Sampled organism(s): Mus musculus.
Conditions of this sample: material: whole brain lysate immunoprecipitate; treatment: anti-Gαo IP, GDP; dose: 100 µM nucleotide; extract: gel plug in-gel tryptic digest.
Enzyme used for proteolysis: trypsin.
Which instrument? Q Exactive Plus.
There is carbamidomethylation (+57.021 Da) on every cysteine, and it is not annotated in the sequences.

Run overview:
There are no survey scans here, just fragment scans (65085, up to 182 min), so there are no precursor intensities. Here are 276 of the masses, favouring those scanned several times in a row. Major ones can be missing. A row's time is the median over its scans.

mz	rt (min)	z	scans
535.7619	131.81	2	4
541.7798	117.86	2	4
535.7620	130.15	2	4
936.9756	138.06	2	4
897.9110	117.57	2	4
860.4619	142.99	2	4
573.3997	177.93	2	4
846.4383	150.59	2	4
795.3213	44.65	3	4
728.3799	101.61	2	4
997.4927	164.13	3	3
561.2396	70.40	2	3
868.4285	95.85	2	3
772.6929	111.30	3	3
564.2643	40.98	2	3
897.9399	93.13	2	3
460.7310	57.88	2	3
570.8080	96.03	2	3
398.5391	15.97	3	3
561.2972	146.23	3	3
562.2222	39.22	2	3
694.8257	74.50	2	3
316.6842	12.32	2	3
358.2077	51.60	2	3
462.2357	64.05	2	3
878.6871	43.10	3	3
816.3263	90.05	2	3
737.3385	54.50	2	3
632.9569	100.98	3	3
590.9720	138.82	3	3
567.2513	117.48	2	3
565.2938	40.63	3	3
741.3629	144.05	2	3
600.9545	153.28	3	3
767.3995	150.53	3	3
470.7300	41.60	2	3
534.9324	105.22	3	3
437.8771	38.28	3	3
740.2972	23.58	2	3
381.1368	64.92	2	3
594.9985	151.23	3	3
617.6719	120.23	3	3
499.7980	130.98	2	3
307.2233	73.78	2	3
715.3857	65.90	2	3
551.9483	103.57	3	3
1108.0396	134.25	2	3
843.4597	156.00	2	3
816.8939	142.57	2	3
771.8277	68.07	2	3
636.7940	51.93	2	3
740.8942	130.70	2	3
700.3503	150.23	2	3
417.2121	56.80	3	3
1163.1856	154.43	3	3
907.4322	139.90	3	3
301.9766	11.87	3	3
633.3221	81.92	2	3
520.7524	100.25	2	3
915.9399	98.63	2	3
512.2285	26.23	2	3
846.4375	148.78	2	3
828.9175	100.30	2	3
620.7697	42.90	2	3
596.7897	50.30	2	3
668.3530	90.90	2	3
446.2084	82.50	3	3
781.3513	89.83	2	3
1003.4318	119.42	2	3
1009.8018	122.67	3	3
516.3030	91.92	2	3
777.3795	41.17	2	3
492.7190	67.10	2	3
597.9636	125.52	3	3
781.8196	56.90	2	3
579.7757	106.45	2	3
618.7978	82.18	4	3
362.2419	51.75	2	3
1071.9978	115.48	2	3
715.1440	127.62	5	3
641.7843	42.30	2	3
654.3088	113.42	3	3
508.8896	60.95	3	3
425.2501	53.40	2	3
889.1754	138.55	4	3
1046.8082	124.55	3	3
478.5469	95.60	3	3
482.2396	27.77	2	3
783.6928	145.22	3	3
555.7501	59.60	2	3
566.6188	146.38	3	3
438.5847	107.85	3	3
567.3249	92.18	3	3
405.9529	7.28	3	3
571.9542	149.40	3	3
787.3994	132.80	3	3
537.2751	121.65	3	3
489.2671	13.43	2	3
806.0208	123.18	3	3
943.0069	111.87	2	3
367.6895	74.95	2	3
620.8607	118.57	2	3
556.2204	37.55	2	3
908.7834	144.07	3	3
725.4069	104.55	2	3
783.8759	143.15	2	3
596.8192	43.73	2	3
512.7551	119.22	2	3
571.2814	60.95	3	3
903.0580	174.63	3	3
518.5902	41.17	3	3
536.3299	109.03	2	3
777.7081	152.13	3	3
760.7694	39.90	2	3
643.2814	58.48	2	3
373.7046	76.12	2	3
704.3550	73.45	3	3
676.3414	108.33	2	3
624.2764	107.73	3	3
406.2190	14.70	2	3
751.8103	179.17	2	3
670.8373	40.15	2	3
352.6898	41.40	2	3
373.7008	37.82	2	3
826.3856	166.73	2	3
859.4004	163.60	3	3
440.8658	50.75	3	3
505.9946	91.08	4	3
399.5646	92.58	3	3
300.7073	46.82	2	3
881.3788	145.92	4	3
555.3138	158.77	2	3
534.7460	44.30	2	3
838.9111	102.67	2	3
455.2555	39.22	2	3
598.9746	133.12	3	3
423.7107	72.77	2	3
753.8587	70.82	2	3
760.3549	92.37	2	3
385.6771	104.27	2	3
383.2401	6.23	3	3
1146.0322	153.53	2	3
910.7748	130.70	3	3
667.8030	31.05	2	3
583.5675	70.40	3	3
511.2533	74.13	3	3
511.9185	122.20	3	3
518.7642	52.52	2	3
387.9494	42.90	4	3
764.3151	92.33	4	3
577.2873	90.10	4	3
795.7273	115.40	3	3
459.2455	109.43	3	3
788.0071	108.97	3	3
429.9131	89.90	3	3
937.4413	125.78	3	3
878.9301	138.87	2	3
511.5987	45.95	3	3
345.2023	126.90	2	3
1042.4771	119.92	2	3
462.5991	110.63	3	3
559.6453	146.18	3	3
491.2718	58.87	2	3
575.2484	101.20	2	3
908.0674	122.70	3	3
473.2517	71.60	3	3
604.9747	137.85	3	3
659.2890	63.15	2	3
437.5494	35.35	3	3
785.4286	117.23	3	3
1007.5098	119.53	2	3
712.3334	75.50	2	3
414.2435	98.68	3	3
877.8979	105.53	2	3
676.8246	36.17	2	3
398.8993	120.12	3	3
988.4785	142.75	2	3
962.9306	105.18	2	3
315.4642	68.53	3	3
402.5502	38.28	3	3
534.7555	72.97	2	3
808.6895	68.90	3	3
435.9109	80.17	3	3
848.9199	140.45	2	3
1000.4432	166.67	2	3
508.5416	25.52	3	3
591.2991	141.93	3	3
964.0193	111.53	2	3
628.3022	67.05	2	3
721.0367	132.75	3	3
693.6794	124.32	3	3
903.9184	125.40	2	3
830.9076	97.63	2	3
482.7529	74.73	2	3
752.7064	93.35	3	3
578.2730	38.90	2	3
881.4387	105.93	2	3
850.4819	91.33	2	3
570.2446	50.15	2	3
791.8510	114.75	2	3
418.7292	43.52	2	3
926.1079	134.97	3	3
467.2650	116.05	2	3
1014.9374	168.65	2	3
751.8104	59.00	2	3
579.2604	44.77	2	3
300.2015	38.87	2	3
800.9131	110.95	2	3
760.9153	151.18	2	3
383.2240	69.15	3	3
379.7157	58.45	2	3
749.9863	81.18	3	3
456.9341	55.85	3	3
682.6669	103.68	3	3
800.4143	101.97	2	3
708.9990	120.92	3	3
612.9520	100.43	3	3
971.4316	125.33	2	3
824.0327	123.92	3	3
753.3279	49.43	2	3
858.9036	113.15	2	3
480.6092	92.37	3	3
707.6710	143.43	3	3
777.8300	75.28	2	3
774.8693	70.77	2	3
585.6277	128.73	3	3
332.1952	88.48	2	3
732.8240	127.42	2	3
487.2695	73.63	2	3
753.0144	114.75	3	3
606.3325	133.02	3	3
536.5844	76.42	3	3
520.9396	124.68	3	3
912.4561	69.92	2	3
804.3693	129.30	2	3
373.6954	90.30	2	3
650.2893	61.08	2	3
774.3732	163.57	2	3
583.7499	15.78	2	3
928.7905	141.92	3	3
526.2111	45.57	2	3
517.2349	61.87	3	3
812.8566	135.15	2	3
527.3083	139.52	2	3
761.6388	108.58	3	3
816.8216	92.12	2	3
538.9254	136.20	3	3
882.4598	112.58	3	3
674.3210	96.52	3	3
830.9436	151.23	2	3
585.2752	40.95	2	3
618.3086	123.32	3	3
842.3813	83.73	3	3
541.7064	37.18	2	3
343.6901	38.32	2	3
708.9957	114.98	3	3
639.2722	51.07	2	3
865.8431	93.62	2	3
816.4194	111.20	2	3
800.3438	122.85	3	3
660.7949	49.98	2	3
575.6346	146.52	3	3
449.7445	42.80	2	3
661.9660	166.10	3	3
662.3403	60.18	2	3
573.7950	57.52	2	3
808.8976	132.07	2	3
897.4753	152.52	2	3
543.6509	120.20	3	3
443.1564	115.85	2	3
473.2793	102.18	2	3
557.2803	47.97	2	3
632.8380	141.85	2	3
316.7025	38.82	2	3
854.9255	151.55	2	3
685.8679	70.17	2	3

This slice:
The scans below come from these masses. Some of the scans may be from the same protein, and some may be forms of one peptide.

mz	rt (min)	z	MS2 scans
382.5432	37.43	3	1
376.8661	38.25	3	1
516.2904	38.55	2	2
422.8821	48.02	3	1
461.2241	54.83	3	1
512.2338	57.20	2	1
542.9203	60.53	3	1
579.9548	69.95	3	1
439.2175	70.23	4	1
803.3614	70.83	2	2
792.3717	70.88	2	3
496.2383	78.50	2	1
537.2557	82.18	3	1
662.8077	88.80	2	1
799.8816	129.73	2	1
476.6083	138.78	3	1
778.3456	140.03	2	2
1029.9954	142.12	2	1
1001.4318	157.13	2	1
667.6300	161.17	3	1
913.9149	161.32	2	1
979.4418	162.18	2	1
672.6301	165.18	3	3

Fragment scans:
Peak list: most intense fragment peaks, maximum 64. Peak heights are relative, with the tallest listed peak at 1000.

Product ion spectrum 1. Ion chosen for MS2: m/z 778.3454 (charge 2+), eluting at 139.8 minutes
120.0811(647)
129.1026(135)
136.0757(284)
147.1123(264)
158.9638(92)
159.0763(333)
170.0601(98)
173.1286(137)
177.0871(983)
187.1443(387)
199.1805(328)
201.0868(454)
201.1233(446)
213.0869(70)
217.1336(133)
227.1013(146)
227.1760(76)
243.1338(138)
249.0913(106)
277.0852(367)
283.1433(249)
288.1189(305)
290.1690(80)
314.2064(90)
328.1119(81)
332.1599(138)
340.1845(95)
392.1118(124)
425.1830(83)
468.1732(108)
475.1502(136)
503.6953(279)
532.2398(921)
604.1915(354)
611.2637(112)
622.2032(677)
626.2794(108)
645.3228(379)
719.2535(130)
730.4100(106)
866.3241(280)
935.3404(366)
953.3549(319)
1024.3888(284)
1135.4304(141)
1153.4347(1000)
Proposed sequence: M(+15.99)EDTEPFSAELLSA (almost certain)
Ion assignments: 177.0871 y2+, 290.1690 y3+, 277.0852 b2+, 392.1118 b3+, 622.2032 b5+, 719.2535 b6+, 866.3241 b7+, 953.3549 b8+, 1024.3888 b9+, 1153.4347 b10+, 159.0763 y2-H2O+, 213.0869 b2-CH4SO+, 328.1119 b3-CH4SO+, 475.1502 b4-H2O+, 604.1915 b5-H2O+, 935.3404 b8-H2O+, 1135.4304 b10-H2O+, 249.0913 a2+, 173.1286 int LS-CO, 199.1805 int LL-CO, 201.0868 int AE, 201.1233 int LS, 227.1013 int EP, 227.1760 int LL, 243.1338 int EL, 288.1189 int SAE, 314.2064 int LLS, 332.1599 int PFS, 532.2398 int PFSAE, 645.3228 int PFSAEL, 120.0811 Imm-F

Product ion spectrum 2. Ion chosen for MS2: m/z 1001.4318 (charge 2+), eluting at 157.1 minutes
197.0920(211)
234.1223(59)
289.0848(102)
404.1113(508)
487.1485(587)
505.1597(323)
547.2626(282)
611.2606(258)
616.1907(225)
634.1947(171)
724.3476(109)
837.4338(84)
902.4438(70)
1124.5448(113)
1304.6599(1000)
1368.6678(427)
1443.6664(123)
Proposed sequence: (+27.99)-MEDTEPFSAELLSAM(+15.99)MR (about even); else (+27.99)-MEDTEPFSAELLSAMM(+15.99)R (about even)
Ion assignments for the leading candidate: 611.2606 y5+, 724.3476 y6+, 837.4338 y7+, 1124.5448 y10+, 1368.6678 y12+, 289.0848 b2+, 404.1113 b3+, 505.1597 b4+, 634.1947 b5+, 547.2626 y5-CH4SO+, 1304.6599 y12-CH4SO+, 487.1485 b4-H2O+, 616.1907 b5-H2O+

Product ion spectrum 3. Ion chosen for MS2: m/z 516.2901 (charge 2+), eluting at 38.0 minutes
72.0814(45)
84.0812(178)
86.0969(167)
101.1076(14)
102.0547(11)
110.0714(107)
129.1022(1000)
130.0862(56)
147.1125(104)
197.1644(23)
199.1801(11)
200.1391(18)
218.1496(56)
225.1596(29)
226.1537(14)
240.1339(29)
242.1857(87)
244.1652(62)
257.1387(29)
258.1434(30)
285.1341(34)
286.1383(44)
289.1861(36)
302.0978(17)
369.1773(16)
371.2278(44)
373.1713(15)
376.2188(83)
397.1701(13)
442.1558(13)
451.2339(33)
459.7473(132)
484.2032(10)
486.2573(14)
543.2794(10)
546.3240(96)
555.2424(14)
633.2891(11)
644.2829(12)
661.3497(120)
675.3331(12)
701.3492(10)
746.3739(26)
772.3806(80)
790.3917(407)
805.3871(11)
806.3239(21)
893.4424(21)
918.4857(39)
Proposed sequence: LKEDGISAAK (almost certain)
Ion assignments: 147.1125 y1+, 218.1496 y2+, 289.1861 y3+, 376.2188 y4+, 546.3240 y6+, 661.3497 y7+, 790.3917 y8+, 918.4857 y9+, 459.7473 y9++, 242.1857 b2+, 371.2278 b3+, 486.2573 b4+, 543.2794 b5+, 129.1022 y1-H2O+, 130.0862 y1-NH3+, 200.1391 y2-H2O+, 772.3806 y8-H2O+, 451.2339 y9-NH3++, 225.1596 b2-NH3+, 240.1339 int KE-H2O, 258.1434 int KE, 286.1383 int DGI, 302.0978 int EDG, 373.1713 int KED, 84.0812 Imm-K-NH3, 86.0969 Imm-L/I, 101.1076 Imm-K, 102.0547 Imm-E

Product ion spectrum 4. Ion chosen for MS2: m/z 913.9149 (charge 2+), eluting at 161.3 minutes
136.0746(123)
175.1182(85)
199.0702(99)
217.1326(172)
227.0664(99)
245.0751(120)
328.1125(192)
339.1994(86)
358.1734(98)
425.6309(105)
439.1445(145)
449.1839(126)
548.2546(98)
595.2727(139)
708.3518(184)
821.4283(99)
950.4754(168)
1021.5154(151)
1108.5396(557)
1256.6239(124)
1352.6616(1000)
Proposed sequence: EDTEPFSAELLSAMMR (almost certain)
Ion assignments: 175.1182 y1+, 595.2727 y5+, 708.3518 y6+, 821.4283 y7+, 950.4754 y8+, 1021.5154 y9+, 1108.5396 y10+, 1352.6616 y12+, 245.0751 b2+, 227.0664 b2-H2O+, 328.1125 b3-H2O+

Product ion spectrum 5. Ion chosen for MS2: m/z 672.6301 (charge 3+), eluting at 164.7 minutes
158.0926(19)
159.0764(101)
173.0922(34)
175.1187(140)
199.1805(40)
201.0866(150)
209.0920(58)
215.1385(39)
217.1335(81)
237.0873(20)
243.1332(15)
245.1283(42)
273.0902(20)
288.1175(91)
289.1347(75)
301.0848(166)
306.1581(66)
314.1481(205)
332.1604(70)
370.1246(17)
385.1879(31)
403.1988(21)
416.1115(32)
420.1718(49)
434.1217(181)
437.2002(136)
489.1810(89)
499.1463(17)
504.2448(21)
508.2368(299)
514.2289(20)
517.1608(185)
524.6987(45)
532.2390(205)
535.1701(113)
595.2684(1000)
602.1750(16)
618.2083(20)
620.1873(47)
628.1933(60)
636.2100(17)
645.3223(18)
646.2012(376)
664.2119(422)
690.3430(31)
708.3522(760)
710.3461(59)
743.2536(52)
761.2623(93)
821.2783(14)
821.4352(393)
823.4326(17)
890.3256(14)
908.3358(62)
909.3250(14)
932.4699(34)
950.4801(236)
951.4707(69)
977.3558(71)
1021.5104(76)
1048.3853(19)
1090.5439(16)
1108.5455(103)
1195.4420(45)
Relative to scan 4, the neutral mass is about 189.05 Da heavier. Shared peaks include that scan's y1+, y5+, y6+, y7+, y8+, y9+ and y10+. Shifted by that mass: scan 4's b2+ to 434.1217 (b3+ here).
Proposed sequence: (+42.01)-M(+15.99)EDTEPFSAELLSAMMR (highly likely)
Ion assignments: 175.1187 y1+, 306.1581 y2+, 437.2002 y3+, 508.2368 y4+, 595.2684 y5+, 708.3522 y6+, 821.4352 y7+, 950.4801 y8+, 1021.5104 y9+, 1108.5455 y10+, 434.1217 b3+, 535.1701 b4+, 664.2119 b5+, 761.2623 b6+, 908.3358 b7+, 1195.4420 b10+, 158.0926 y1-NH3+, 289.1347 y2-NH3+, 420.1718 y3-NH3+, 690.3430 y6-H2O+, 932.4699 y8-H2O+, 1090.5439 y10-H2O+, 301.0848 b2-H2O+, 370.1246 b3-CH4SO+, 416.1115 b3-H2O+, 517.1608 b4-H2O+, 646.2012 b5-H2O+, 743.2536 b6-H2O+, 890.3256 b7-H2O+, 977.3558 b8-H2O+, 1048.3853 b9-H2O+, 159.0764 int SA, 173.0922 int AE-CO, 201.0866 int AE, 215.1385 int EL-CO, 217.1335 int PF-CO, 243.1332 int EL, 245.1283 int PF, 288.1175 int SAE, 314.1481 int PFS-H2O, 332.1604 int PFS, 403.1988 int PFSA, 532.2390 int PFSAE, 645.3223 int PFSAEL

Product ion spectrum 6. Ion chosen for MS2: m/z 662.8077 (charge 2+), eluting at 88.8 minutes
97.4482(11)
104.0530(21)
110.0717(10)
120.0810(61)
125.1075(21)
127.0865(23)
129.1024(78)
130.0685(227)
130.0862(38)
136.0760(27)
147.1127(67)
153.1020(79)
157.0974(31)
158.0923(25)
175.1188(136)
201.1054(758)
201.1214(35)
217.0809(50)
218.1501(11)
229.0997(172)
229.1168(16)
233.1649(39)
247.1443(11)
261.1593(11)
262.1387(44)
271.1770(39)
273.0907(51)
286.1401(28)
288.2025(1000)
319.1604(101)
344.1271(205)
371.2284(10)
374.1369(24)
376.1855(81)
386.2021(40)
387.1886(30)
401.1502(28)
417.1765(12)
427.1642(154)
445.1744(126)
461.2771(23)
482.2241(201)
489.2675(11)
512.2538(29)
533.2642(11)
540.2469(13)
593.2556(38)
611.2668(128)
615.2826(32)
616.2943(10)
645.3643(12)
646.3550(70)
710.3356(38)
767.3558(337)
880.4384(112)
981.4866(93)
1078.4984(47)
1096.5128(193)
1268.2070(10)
Proposed sequence: (+26.02)-AMDTLGVEYGDK (highly likely)
Ion assignments: 147.1127 y1+, 262.1387 y2+, 319.1604 y3+, 482.2241 y4+, 611.2668 y5+, 710.3356 y6+, 767.3558 y7+, 880.4384 y8+, 981.4866 y9+, 1096.5128 y10+, 229.0997 b2+, 344.1271 b3+, 445.1744 b4+, 615.2826 b6+, 129.1024 y1-H2O+, 130.0862 y1-NH3+, 593.2556 y5-H2O+, 1078.4984 y10-H2O+, 427.1642 b4-H2O+, 540.2469 b5-H2O+, 201.1054 a2+, 417.1765 a4+, 157.0974 int GV, 201.1214 int VE-CO, 217.0809 int DT, 229.1168 int VE, 286.1401 int GVE, 371.2284 int TLGV, 387.1886 int DTLG, 104.0530 Imm-M, 136.0760 Imm-Y

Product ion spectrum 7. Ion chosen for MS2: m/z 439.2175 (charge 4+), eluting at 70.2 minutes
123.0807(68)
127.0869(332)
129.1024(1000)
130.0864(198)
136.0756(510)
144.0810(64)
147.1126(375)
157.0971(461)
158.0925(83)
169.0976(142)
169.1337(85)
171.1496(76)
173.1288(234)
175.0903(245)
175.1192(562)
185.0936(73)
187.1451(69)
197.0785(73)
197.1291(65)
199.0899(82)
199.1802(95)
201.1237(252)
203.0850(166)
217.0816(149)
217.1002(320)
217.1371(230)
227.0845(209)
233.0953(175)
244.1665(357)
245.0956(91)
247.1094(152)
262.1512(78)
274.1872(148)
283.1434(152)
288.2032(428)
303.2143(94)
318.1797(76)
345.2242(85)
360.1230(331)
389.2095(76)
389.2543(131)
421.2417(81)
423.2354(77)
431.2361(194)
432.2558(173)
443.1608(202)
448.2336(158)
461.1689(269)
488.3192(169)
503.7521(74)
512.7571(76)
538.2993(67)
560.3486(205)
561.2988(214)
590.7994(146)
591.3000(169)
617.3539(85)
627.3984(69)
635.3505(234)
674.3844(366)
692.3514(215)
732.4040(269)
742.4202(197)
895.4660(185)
Proposed sequence: (+26.02)-AM(+15.99)DTLGVEYGDKERK (highly likely)
Ion assignments: 147.1126 y1+, 303.2143 y2+, 432.2558 y3+, 560.3486 y4+, 732.4040 y6+, 895.4660 y7+, 448.2336 y7++, 512.7571 y8++, 590.7994 y10++, 245.0956 b2+, 360.1230 b3+, 461.1689 b4+, 129.1024 y1-H2O+, 130.0864 y1-NH3+, 503.7521 y8-H2O++, 227.0845 b2-H2O+, 443.1608 b4-H2O+, 217.1002 a2+, 136.0756 Imm-Y, 591.3000 y10++ 13C

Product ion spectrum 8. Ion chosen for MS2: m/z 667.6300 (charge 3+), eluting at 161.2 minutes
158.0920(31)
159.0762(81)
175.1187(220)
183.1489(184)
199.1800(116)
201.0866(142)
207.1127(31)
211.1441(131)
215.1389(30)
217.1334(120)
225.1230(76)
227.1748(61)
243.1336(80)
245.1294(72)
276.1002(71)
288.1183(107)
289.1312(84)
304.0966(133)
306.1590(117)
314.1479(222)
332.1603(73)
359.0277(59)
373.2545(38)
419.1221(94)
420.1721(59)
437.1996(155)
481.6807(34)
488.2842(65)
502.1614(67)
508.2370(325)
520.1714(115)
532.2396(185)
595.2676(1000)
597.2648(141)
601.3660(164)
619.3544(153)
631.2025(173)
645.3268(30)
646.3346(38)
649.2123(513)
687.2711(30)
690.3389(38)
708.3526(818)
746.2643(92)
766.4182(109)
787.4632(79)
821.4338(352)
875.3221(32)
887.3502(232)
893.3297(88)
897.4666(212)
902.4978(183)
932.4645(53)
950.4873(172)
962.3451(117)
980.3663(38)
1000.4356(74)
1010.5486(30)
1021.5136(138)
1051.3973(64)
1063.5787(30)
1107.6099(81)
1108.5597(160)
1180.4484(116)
Against scan 4, this peptide measures about 174.05 Da heavier. The peaks in common include scan 4's y1+, y5+, y6+, y7+, y8+ and y9+. Moved by the same mass: that scan's b2+ to 419.1221 (b3+ here).
Proposed sequence: (+43.01)-MEDTEPFSAELLSAMMR (highly likely)
Ion assignments: 175.1187 y1+, 306.1590 y2+, 437.1996 y3+, 508.2370 y4+, 595.2676 y5+, 708.3526 y6+, 821.4338 y7+, 950.4873 y8+, 1021.5136 y9+, 304.0966 b2+, 419.1221 b3+, 520.1714 b4+, 649.2123 b5+, 746.2643 b6+, 893.3297 b7+, 980.3663 b8+, 1051.3973 b9+, 1180.4484 b10+, 158.0920 y1-NH3+, 289.1312 y2-NH3+, 420.1721 y3-NH3+, 690.3389 y6-H2O+, 932.4645 y8-H2O+, 502.1614 b4-H2O+, 631.2025 b5-H2O+, 875.3221 b7-H2O+, 276.1002 a2+, 159.0762 int SA, 199.1800 int LL-CO, 201.0866 int AE, 215.1389 int EL-CO, 217.1334 int PF-CO, 225.1230 int EL-H2O, 227.1748 int LL, 243.1336 int EL, 245.1294 int PF, 288.1183 int SAE, 314.1479 int PFS-H2O, 332.1603 int PFS, 532.2396 int PFSAE, 645.3268 int PFSAEL

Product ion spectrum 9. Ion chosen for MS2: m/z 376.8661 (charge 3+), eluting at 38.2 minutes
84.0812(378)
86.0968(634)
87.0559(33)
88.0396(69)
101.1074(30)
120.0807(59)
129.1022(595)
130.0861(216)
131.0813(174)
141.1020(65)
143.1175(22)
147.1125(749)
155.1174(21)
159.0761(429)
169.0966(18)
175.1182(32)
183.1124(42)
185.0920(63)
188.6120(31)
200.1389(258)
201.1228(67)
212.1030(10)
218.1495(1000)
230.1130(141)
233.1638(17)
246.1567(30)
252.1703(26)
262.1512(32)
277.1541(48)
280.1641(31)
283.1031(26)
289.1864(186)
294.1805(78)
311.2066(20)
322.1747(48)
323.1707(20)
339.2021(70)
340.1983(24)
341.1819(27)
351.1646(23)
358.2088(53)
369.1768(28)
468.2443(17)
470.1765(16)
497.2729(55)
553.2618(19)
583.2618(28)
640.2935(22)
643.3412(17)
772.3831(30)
Compared with scan 3, the neutral mass is about 97.01 Da heavier. The peaks in common include scan 3's y1+, y2+ and y3+. Shifted by that mass: that scan's b2+ to 339.2021 (b3+ here), b3+ to 468.2443 (b4+ here), b5+ to 640.2935 (b6+ here).
Proposed sequence: N(-17.03)LKEDGISAAK (more likely than not)
Ion assignments: 147.1125 y1+, 218.1495 y2+, 289.1864 y3+, 188.6120 y4++, 339.2021 b3+, 468.2443 b4+, 640.2935 b6+, 129.1022 y1-H2O+, 130.0861 y1-NH3+, 200.1389 y2-H2O+, 201.1228 y2-NH3+, 358.2088 y4-H2O+, 643.3412 y7-H2O+, 772.3831 y8-H2O+, 322.1747 b3-NH3+, 183.1124 a2+, 311.2066 a3+, 131.0813 int SA-CO, 159.0761 int SA, 212.1030 int SAA-H2O, 230.1130 int SAA, 84.0812 Imm-K-NH3, 86.0968 Imm-L/I, 88.0396 Imm-D, 101.1074 Imm-K

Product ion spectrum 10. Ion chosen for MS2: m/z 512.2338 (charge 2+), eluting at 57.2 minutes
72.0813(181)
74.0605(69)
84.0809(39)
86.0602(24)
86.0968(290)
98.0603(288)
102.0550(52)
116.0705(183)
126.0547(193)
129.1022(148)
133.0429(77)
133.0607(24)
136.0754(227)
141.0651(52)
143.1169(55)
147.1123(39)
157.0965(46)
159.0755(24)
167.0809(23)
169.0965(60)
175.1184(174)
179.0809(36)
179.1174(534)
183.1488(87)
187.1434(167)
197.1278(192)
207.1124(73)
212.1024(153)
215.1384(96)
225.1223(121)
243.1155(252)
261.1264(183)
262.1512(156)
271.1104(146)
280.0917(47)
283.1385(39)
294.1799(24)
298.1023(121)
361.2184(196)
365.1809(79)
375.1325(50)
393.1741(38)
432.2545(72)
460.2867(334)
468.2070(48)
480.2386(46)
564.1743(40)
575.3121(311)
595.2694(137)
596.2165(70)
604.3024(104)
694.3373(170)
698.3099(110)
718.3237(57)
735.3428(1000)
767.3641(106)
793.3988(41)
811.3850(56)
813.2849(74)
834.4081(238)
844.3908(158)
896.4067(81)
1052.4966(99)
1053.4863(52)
Proposed sequence: (+42.01)-M(+15.99)VCDVVSR (highly likely)
Ion assignments: 175.1184 y1+, 262.1512 y2+, 361.2184 y3+, 460.2867 y4+, 575.3121 y5+, 735.3428 y6+, 834.4081 y7+, 564.1743 b4+, 225.1223 b2-CH4SO+, 271.1104 b2-H2O+, 261.1264 a2+, 375.1325 int VCD, 72.0813 Imm-V, 133.0429 Imm-C(cam)

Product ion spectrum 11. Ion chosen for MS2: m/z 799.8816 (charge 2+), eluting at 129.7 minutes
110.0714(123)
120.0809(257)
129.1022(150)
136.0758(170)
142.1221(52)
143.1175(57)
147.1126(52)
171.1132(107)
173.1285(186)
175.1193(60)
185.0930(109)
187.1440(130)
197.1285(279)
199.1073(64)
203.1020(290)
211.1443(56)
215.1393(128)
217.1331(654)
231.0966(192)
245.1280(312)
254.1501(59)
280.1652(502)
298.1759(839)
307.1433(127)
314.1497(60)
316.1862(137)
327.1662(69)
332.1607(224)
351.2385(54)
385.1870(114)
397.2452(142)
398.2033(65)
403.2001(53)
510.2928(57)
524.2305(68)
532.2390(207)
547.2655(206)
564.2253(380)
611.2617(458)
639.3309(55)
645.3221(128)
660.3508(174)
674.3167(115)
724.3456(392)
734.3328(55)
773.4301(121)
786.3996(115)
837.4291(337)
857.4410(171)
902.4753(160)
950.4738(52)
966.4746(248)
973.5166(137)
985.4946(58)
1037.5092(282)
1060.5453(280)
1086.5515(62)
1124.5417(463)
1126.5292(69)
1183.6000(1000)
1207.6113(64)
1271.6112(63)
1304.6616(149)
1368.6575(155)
Proposed sequence: TEPFSAELLSAMM(+15.99)R (about even); else TEPFSAELLSAM(+15.99)MR (about even)
Ion assignments for the leading candidate: 175.1193 y1+, 524.2305 y4+, 611.2617 y5+, 724.3456 y6+, 837.4291 y7+, 966.4746 y8+, 1037.5092 y9+, 1124.5417 y10+, 1271.6112 y11+, 1368.6575 y12+, 231.0966 b2+, 547.2655 y5-CH4SO+, 660.3508 y6-CH4SO+, 773.4301 y7-CH4SO+, 902.4753 y8-CH4SO+, 973.5166 y9-CH4SO+, 1060.5453 y10-CH4SO+, 1207.6113 y11-CH4SO+, 1304.6616 y12-CH4SO+, 203.1020 a2+, 314.1497 int PFS-H2O, 332.1607 int PFS, 403.2001 int LSAM, 532.2390 int PFSAE, 645.3221 int PFSAEL, 120.0809 Imm-F

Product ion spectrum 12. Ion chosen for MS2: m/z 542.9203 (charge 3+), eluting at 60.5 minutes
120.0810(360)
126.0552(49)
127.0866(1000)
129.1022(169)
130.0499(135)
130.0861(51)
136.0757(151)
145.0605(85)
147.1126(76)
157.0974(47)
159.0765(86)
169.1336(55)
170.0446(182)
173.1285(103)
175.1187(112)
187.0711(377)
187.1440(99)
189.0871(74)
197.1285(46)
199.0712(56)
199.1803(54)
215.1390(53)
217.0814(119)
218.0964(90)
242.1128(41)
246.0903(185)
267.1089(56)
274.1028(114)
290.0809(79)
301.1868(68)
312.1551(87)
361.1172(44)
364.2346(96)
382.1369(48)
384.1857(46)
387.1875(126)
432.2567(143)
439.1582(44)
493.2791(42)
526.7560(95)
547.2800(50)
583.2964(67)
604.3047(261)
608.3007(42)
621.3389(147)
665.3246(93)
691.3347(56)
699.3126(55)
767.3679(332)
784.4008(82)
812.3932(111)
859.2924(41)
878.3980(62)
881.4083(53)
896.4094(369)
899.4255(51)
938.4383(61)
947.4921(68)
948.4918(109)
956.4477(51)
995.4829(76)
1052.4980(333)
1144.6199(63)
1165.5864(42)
Proposed sequence: (+43.01)-AMDTLGVEYGDKER (more likely than not)
Ion assignments: 175.1187 y1+, 432.2567 y3+, 547.2800 y4+, 604.3047 y5+, 767.3679 y6+, 384.1857 y6++, 896.4094 y7+, 995.4829 y8+, 1052.4980 y9+, 526.7560 y9++, 1165.5864 y10+, 583.2964 y10++, 691.3347 y12++, 246.0903 b2+, 361.1172 b3+, 878.3980 y7-H2O+, 218.0964 a2+, 387.1875 int DTLG, 136.0757 Imm-Y

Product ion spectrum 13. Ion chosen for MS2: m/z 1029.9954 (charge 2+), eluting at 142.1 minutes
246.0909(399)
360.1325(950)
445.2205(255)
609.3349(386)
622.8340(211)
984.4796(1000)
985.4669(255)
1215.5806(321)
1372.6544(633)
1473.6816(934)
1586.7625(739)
Proposed sequence: MNNILTSATEPYDLSFSR (highly likely)
Ion assignments: 609.3349 y5+, 984.4796 y8+, 1372.6544 y12+, 1473.6816 y13+, 1586.7625 y14+, 246.0909 b2+, 360.1325 b3+

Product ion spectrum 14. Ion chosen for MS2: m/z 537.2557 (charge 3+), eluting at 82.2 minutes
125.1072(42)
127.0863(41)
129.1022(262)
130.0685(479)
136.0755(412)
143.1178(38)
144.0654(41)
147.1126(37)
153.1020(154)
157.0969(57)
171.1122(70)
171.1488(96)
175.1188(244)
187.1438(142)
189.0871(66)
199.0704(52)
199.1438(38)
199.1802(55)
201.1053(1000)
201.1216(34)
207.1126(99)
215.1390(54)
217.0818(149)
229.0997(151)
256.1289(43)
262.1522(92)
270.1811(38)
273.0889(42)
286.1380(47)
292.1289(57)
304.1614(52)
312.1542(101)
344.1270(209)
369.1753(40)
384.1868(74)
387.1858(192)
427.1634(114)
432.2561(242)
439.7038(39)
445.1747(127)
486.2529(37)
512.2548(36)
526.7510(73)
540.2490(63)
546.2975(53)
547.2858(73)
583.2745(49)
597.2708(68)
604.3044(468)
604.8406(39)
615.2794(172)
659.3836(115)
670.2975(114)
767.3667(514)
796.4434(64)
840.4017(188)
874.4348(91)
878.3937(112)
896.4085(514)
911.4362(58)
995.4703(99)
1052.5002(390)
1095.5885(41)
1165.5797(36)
Compared with scan 6, this peptide measures about 285.14 Da heavier. Shared peaks include that scan's b2+, b3+, b4+ and b6+. Shifted by that mass: scan 6's y1+ to 432.2561 (y3+ here), y2+ to 547.2858 (y4+ here), y3+ to 604.3044 (y5+ here), y4+ to 767.3667 (y6+ here), y5+ to 896.4085 (y7+ here).
Proposed sequence: (+26.02)-AMDTLGVEYGDKER (highly likely)
Ion assignments: 175.1188 y1+, 304.1614 y2+, 432.2561 y3+, 547.2858 y4+, 604.3044 y5+, 767.3667 y6+, 384.1868 y6++, 896.4085 y7+, 995.4703 y8+, 1052.5002 y9+, 526.7510 y9++, 1165.5797 y10+, 229.0997 b2+, 344.1270 b3+, 445.1747 b4+, 615.2794 b6+, 878.3937 y7-H2O+, 439.7038 y7-H2O++, 427.1634 b4-H2O+, 540.2490 b5-H2O+, 597.2708 b6-H2O+, 201.1053 a2+, 129.1022 int GV-CO, 143.1178 int LG-CO, 157.0969 int GV, 171.1122 int LG, 187.1438 int TL-CO, 189.0871 int DT-CO, 199.0704 int DT-H2O, 215.1390 int TL, 217.0818 int DT, 270.1811 int LGV, 286.1380 int GVE, 387.1858 int DTLG, 136.0755 Imm-Y

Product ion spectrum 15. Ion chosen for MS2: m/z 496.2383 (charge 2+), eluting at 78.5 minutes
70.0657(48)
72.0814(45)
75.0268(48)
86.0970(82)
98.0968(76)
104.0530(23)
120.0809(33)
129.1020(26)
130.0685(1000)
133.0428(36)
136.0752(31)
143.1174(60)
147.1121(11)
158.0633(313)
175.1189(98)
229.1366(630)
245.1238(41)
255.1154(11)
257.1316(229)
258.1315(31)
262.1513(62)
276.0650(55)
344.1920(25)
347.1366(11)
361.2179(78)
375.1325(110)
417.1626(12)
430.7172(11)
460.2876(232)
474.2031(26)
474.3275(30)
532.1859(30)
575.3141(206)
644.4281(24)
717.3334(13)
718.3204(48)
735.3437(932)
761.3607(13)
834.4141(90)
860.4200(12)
Against scan 10, this peptide measures about 31.99 Da lighter. The peaks in common include that scan's y1+, y2+, y3+, y4+, y5+, y6+ and y7+. Moved by the same mass: that scan's b4+ to 532.1859.
Proposed sequence: (+26.02)-MVCDVVSR (highly likely)
Ion assignments: 175.1189 y1+, 262.1513 y2+, 361.2179 y3+, 460.2876 y4+, 575.3141 y5+, 735.3437 y6+, 834.4141 y7+, 158.0633 b1+, 257.1316 b2+, 417.1626 b3+, 532.1859 b4+, 245.1238 y2-NH3+, 344.1920 y3-NH3+, 717.3334 y6-H2O+, 718.3204 y6-NH3+, 130.0685 a1+, 229.1366 a2+, 276.0650 int CD, 375.1325 int VCD, 474.2031 int VCDV, 72.0814 Imm-V, 104.0530 Imm-M, 133.0428 Imm-C(cam)

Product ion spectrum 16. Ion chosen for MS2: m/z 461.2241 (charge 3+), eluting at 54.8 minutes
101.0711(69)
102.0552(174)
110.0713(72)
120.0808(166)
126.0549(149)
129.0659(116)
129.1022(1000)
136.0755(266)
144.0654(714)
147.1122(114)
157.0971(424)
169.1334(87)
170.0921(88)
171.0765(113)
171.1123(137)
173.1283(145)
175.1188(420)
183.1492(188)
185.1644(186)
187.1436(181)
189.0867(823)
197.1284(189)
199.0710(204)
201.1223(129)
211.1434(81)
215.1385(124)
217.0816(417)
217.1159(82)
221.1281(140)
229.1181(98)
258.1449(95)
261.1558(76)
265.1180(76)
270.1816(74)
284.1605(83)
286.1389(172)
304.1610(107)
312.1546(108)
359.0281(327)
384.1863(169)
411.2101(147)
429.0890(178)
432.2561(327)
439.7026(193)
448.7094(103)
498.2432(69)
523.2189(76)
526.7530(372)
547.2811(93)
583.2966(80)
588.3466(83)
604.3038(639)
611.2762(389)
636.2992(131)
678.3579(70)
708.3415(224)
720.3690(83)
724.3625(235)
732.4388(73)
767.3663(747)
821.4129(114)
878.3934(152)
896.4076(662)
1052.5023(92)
Compared with scan 14, this peptide measures about 228.09 Da lighter. The peaks in common include that scan's y3+, y4+, y5+, y6+, y6++, y7+, y9+ and y9++. Shifted by that mass: scan 14's b4+ to 217.0816 (b2+ here).
Proposed sequence: DTLGVEYGDKER (almost certain)
Ion assignments: 175.1188 y1+, 304.1610 y2+, 432.2561 y3+, 547.2811 y4+, 604.3038 y5+, 767.3663 y6+, 384.1863 y6++, 896.4076 y7+, 448.7094 y7++, 498.2432 y8++, 1052.5023 y9+, 526.7530 y9++, 583.2966 y10++, 217.0816 b2+, 878.3934 y7-H2O+, 439.7026 y7-H2O++, 199.0710 b2-H2O+, 312.1546 b3-H2O+, 189.0867 a2+, 129.1022 int GV-CO, 157.0971 int GV, 171.1123 int LG, 187.1436 int TL-CO, 197.1284 int TL-H2O, 201.1223 int VE-CO, 215.1385 int TL, 229.1181 int VE, 258.1449 int KE, 270.1816 int LGV, 286.1389 int GVE, 102.0552 Imm-E, 136.0755 Imm-Y

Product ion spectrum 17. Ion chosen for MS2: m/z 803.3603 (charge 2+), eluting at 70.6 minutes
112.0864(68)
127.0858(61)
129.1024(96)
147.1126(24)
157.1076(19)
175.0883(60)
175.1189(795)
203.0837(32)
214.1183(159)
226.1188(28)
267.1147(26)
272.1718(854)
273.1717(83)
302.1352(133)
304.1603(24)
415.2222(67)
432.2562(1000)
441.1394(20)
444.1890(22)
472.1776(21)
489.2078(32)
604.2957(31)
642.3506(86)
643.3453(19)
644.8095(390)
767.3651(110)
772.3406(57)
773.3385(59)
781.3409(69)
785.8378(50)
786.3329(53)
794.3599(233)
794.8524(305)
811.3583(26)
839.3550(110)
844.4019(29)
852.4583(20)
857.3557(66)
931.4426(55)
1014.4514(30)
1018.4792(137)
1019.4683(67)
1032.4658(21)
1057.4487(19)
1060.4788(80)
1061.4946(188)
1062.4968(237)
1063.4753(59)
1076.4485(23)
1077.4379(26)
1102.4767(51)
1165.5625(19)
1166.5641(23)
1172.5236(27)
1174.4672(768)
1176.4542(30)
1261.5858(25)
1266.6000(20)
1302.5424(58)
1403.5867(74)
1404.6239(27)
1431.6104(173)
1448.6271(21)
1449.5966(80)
Against scan 14, the neutral mass is about 4.04 Da lighter. The peaks in common include scan 14's y1+, y2+, y3+, y5+, y6+ and y10+. Shifted by that mass: scan 14's b4+ to 441.1394.
Proposed sequence: AMDTLGVEYGDKER plus a sodium ion in place of a proton (+21.982 Da), site not determined (highly likely)
Ion assignments: 175.1189 y1+, 304.1603 y2+, 432.2562 y3+, 604.2957 y5+, 767.3651 y6+, 1165.5625 y10+, 203.0837 b2+, 441.1394 b4+, 839.3550 b8+, 1174.4672 b11+, 1302.5424 b12+, 1431.6104 b13+, 157.1076 y1-H2O+, 415.2222 y3-NH3+, 175.0883 a2+, 811.3583 a8+, 794.3599 parent-H2O++, 794.8524 parent-NH3++, 112.0864 Imm-R-NH3, 1166.5641 y10+ 13C

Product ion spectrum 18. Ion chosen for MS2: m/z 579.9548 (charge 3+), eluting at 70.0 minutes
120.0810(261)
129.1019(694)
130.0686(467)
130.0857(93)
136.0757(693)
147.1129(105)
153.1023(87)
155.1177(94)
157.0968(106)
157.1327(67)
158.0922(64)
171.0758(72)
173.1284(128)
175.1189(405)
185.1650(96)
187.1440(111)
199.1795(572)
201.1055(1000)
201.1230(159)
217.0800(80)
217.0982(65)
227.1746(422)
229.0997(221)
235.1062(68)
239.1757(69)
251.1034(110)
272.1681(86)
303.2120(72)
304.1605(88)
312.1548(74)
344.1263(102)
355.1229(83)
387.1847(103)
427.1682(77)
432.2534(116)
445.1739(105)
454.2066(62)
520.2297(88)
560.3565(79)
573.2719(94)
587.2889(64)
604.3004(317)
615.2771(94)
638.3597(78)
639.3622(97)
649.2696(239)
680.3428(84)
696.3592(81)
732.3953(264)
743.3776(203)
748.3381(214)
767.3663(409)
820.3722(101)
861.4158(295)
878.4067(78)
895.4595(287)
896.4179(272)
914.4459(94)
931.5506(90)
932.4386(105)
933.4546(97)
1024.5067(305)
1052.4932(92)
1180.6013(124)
Against scan 7, the neutral mass is about 16.00 Da lighter. Shared peaks include scan 7's y1+, y2+, y3+, y4+, y6+ and y7+. Shifted by that mass: that scan's b2+ to 229.0997, b3+ to 344.1263, b4+ to 445.1739.
Proposed sequence: (+26.02)-AMDTLGVEYGDKERK (highly likely)
Ion assignments: 147.1129 y1+, 303.2120 y2+, 432.2534 y3+, 560.3565 y4+, 732.3953 y6+, 895.4595 y7+, 1024.5067 y8+, 1180.6013 y10+, 229.0997 b2+, 344.1263 b3+, 445.1739 b4+, 615.2771 b6+, 129.1019 y1-H2O+, 130.0857 y1-NH3+, 272.1681 y4-NH3++, 427.1682 b4-H2O+, 201.1055 a2+, 387.1847 int DTLG, 136.0757 Imm-Y

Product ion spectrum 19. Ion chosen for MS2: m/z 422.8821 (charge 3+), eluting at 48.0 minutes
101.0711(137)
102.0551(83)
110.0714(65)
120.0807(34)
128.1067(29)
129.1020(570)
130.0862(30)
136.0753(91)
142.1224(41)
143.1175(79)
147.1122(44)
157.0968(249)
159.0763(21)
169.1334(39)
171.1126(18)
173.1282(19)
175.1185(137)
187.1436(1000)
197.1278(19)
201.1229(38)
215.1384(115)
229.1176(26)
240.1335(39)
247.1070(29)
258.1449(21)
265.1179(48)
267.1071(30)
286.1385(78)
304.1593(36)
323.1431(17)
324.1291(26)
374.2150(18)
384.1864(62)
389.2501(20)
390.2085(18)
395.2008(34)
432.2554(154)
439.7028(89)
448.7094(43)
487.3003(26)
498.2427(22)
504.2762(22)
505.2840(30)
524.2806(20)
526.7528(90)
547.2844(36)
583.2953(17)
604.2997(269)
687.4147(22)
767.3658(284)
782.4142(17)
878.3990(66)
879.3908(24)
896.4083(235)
Against scan 16, this peptide measures about 115.03 Da lighter. The peaks in common include scan 16's y5+, y6+, y6++, y7+, y7++, y8++, y9++ and y10++.
Proposed sequence: TLGVEYGDKER (almost certain)
Ion assignments: 175.1185 y1+, 304.1593 y2+, 432.2554 y3+, 547.2844 y4+, 604.2997 y5+, 767.3658 y6+, 384.1864 y6++, 896.4083 y7+, 448.7094 y7++, 498.2427 y8++, 526.7528 y9++, 583.2953 y10++, 215.1384 b2+, 878.3990 y7-H2O+, 439.7028 y7-H2O++, 197.1278 b2-H2O+, 187.1436 a2+, 129.1020 int GV-CO, 143.1175 int LG-CO, 157.0968 int GV, 171.1126 int LG, 201.1229 int VE-CO, 229.1176 int VE, 240.1335 int KE-H2O, 258.1449 int KE, 286.1385 int GVE, 102.0551 Imm-E, 136.0753 Imm-Y

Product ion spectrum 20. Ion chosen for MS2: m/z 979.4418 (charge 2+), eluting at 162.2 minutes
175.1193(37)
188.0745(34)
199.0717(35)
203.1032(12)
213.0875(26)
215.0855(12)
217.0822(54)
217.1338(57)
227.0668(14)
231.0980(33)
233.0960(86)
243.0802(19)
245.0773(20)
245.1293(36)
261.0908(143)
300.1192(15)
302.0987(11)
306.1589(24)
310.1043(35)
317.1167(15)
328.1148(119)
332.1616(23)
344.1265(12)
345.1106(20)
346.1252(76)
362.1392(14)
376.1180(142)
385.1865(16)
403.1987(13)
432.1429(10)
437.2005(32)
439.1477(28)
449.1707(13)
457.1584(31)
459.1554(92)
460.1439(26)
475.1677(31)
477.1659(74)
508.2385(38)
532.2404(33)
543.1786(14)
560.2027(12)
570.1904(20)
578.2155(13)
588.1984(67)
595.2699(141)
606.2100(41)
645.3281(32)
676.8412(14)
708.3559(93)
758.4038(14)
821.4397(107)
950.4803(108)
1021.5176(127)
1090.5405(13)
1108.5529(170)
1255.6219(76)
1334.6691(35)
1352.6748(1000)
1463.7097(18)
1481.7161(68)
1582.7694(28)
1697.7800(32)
Compared with scan 8, this peptide measures about 43.00 Da lighter. The peaks in common include scan 8's y2+, y3+, y4+, y5+, y6+, y7+, y8+ and y9+. Moved by the same mass: scan 8's b2+ to 261.0908, b3+ to 376.1180, b4+ to 477.1659, b5+ to 606.2100.
Proposed sequence: MEDTEPFSAELLSAMMR (almost certain)
Ion assignments: 175.1193 y1+, 306.1589 y2+, 437.2005 y3+, 508.2385 y4+, 595.2699 y5+, 708.3559 y6+, 821.4397 y7+, 950.4803 y8+, 1021.5176 y9+, 1108.5529 y10+, 1255.6219 y11+, 1352.6748 y12+, 676.8412 y12++, 1481.7161 y13+, 1582.7694 y14+, 1697.7800 y15+, 261.0908 b2+, 376.1180 b3+, 477.1659 b4+, 606.2100 b5+, 1090.5405 y10-H2O+, 1334.6691 y12-H2O+, 1463.7097 y13-H2O+, 243.0802 b2-H2O+, 459.1554 b4-H2O+, 588.1984 b5-H2O+, 233.0960 a2+, 449.1707 a4+, 578.2155 a5+, 199.0717 int DT-H2O, 203.1032 int TE-CO, 213.0875 int TE-H2O, 217.0822 int DT, 217.1338 int PF-CO, 227.0668 int ED-H2O, 231.0980 int TE, 245.0773 int ED, 245.1293 int PF, 328.1148 int EDT-H2O, 332.1616 int PFS, 346.1252 int EDT, 403.1987 int PFSA, 475.1677 int EDTE, 532.2404 int PFSAE, 645.3281 int PFSAEL

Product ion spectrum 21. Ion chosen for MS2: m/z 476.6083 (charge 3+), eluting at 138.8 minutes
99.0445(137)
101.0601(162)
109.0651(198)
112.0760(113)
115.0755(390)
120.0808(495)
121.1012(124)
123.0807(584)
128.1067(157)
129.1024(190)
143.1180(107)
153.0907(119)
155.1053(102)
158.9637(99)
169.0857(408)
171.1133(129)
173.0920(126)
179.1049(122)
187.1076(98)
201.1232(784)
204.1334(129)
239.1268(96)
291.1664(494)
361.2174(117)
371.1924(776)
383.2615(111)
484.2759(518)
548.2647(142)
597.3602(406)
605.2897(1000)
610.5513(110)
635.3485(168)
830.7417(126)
Proposed sequence: (+27.99)-DVKLLLLGAGESGK (highly likely)
Ion assignments: 204.1334 y2+, 291.1664 y3+, 548.2647 y6+, 605.2897 y7+, 371.1924 b3+, 484.2759 b4+, 597.3602 b5+, 129.1024 y1-H2O+, 187.1076 y2-NH3+, 143.1180 int LG-CO, 171.1133 int LG

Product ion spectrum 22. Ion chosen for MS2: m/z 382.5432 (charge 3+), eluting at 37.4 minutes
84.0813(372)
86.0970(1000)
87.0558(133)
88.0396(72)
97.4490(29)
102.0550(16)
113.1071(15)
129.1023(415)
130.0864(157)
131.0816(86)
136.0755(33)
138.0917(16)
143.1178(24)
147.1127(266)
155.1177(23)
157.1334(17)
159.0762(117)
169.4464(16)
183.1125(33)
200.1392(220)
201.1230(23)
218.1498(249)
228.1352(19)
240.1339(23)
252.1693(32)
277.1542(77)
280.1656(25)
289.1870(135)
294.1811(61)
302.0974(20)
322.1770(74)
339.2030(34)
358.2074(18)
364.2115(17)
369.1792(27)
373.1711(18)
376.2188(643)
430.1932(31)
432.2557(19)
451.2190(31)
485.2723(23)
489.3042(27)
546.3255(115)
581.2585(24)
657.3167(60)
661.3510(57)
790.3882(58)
Compared with scan 3, the neutral mass is about 114.04 Da heavier. The peaks in common include scan 3's y1+, y2+, y3+, y4+, y6+, y7+ and y8+. Moved by the same mass: scan 3's b3+ to 485.2723 (b4+ here), b5+ to 657.3167 (b6+ here).
Proposed sequence: NLKEDGISAAK (almost certain)
Ion assignments: 147.1127 y1+, 218.1498 y2+, 289.1870 y3+, 376.2188 y4+, 489.3042 y5+, 546.3255 y6+, 661.3510 y7+, 790.3882 y8+, 228.1352 b2+, 485.2723 b4+, 657.3167 b6+, 129.1023 y1-H2O+, 130.0864 y1-NH3+, 201.1230 y2-NH3+, 358.2074 y4-H2O+, 322.1770 y7-H2O++, 339.2030 b3-NH3+, 87.0558 a1+, 200.1392 a2+, 131.0816 int SA-CO, 159.0762 int SA, 302.0974 int EDG, 373.1711 int KED, 430.1932 int KEDG, 84.0813 Imm-K-NH3, 86.0970 Imm-L/I, 88.0396 Imm-D, 102.0550 Imm-E

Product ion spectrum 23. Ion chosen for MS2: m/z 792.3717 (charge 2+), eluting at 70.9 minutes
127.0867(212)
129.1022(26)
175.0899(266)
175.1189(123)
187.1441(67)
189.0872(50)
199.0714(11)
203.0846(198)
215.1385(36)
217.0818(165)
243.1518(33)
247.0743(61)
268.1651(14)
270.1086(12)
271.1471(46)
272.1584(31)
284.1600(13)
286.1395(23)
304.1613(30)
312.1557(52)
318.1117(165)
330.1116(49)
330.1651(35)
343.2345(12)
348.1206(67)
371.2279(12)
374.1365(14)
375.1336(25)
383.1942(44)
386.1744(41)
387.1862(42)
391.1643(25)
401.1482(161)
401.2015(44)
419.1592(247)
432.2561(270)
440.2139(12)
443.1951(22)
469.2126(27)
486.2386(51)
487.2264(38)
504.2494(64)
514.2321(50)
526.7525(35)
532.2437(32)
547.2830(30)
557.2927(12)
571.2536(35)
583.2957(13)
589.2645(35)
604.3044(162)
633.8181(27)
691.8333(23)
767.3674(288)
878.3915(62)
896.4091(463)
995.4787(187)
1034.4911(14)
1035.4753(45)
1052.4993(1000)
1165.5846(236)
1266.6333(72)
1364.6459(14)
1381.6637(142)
Compared with scan 17, this peptide measures about 21.98 Da lighter. Shared peaks include that scan's b2+, y1+, y2+, y3+, y5+, y6+ and y10+. Shifted by that mass: that scan's b4+ to 419.1592.
Proposed sequence: AMDTLGVEYGDKER (almost certain)
Ion assignments: 175.1189 y1+, 304.1613 y2+, 432.2561 y3+, 547.2830 y4+, 604.3044 y5+, 767.3674 y6+, 896.4091 y7+, 995.4787 y8+, 1052.4993 y9+, 526.7525 y9++, 1165.5846 y10+, 583.2957 y10++, 1266.6333 y11+, 633.8181 y11++, 1381.6637 y12+, 203.0846 b2+, 318.1117 b3+, 419.1592 b4+, 532.2437 b5+, 589.2645 b6+, 878.3915 y7-H2O+, 1034.4911 y9-H2O+, 1035.4753 y9-NH3+, 401.1482 b4-H2O+, 514.2321 b5-H2O+, 571.2536 b6-H2O+, 175.0899 a2+, 391.1643 a4+, 504.2494 a5+, 187.1441 int TL-CO, 189.0872 int DT-CO, 199.0714 int DT-H2O, 215.1385 int TL, 217.0818 int DT, 247.0743 int MD, 272.1584 int TLG, 286.1395 int GVE, 312.1557 int DTL-H2O, 330.1116 int MDT-H2O, 330.1651 int DTL, 348.1206 int MDT, 371.2279 int TLGV, 387.1862 int DTLG

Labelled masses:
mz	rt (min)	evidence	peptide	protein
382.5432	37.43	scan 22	NLKEDGISAAK	Gnao1
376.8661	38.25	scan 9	N(-17.03)LKEDGISAAK (uncertain)	Gnao1, if the peptide is right
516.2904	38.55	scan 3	LKEDGISAAK	Gnao1
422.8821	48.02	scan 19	TLGVEYGDKER	Gnao1
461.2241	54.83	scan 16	DTLGVEYGDKER	Gnao1
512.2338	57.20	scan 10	(+42.01)-M(+15.99)VCDVVSR	Gnao1
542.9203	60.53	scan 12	(+43.01)-AMDTLGVEYGDKER (uncertain)	Gnao1, if the peptide is right
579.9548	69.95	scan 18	(+26.02)-AMDTLGVEYGDKERK	Gnao1
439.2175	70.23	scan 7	(+26.02)-AM(+15.99)DTLGVEYGDKERK	Gnao1
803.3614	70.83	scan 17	AMDTLGVEYGDKER + a sodium ion in place of a proton (+21.982 Da) (site open)	Gnao1
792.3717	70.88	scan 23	AMDTLGVEYGDKER	Gnao1
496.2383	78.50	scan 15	(+26.02)-MVCDVVSR	Gnao1
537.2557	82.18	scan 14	(+26.02)-AMDTLGVEYGDKER	Gnao1
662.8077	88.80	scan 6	(+26.02)-AMDTLGVEYGDK	Gnao1
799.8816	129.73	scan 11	TEPFSAELLSAMM(+15.99)R (site uncertain)	Gnao1
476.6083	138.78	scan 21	(+27.99)-DVKLLLLGAGESGK	Gnao1
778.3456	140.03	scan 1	M(+15.99)EDTEPFSAELLSA	Gnao1
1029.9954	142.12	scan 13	MNNILTSATEPYDLSFSR	Shisa6
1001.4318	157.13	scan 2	(+27.99)-MEDTEPFSAELLSAM(+15.99)MR (site uncertain)	Gnao1
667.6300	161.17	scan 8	(+43.01)-MEDTEPFSAELLSAMMR	Gnao1
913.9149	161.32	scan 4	EDTEPFSAELLSAMMR	Gnao1
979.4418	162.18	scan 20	MEDTEPFSAELLSAMMR	Gnao1
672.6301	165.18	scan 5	(+42.01)-M(+15.99)EDTEPFSAELLSAMMR	Gnao1

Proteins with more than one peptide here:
- Scans 1, 2, 3, 4, 5, 6, 7, 8, 10, 11, 14, 15, 16, 17, 18, 19, 20, 21, 22 and 23: 13 peptides of Guanine nucleotide-binding protein G(o) subunit alpha (Gnao1, P18872). These scans cover residues 22-46, 87-101 and 106-130 of its 354 residues. Scans 9 and 12 may belong here too.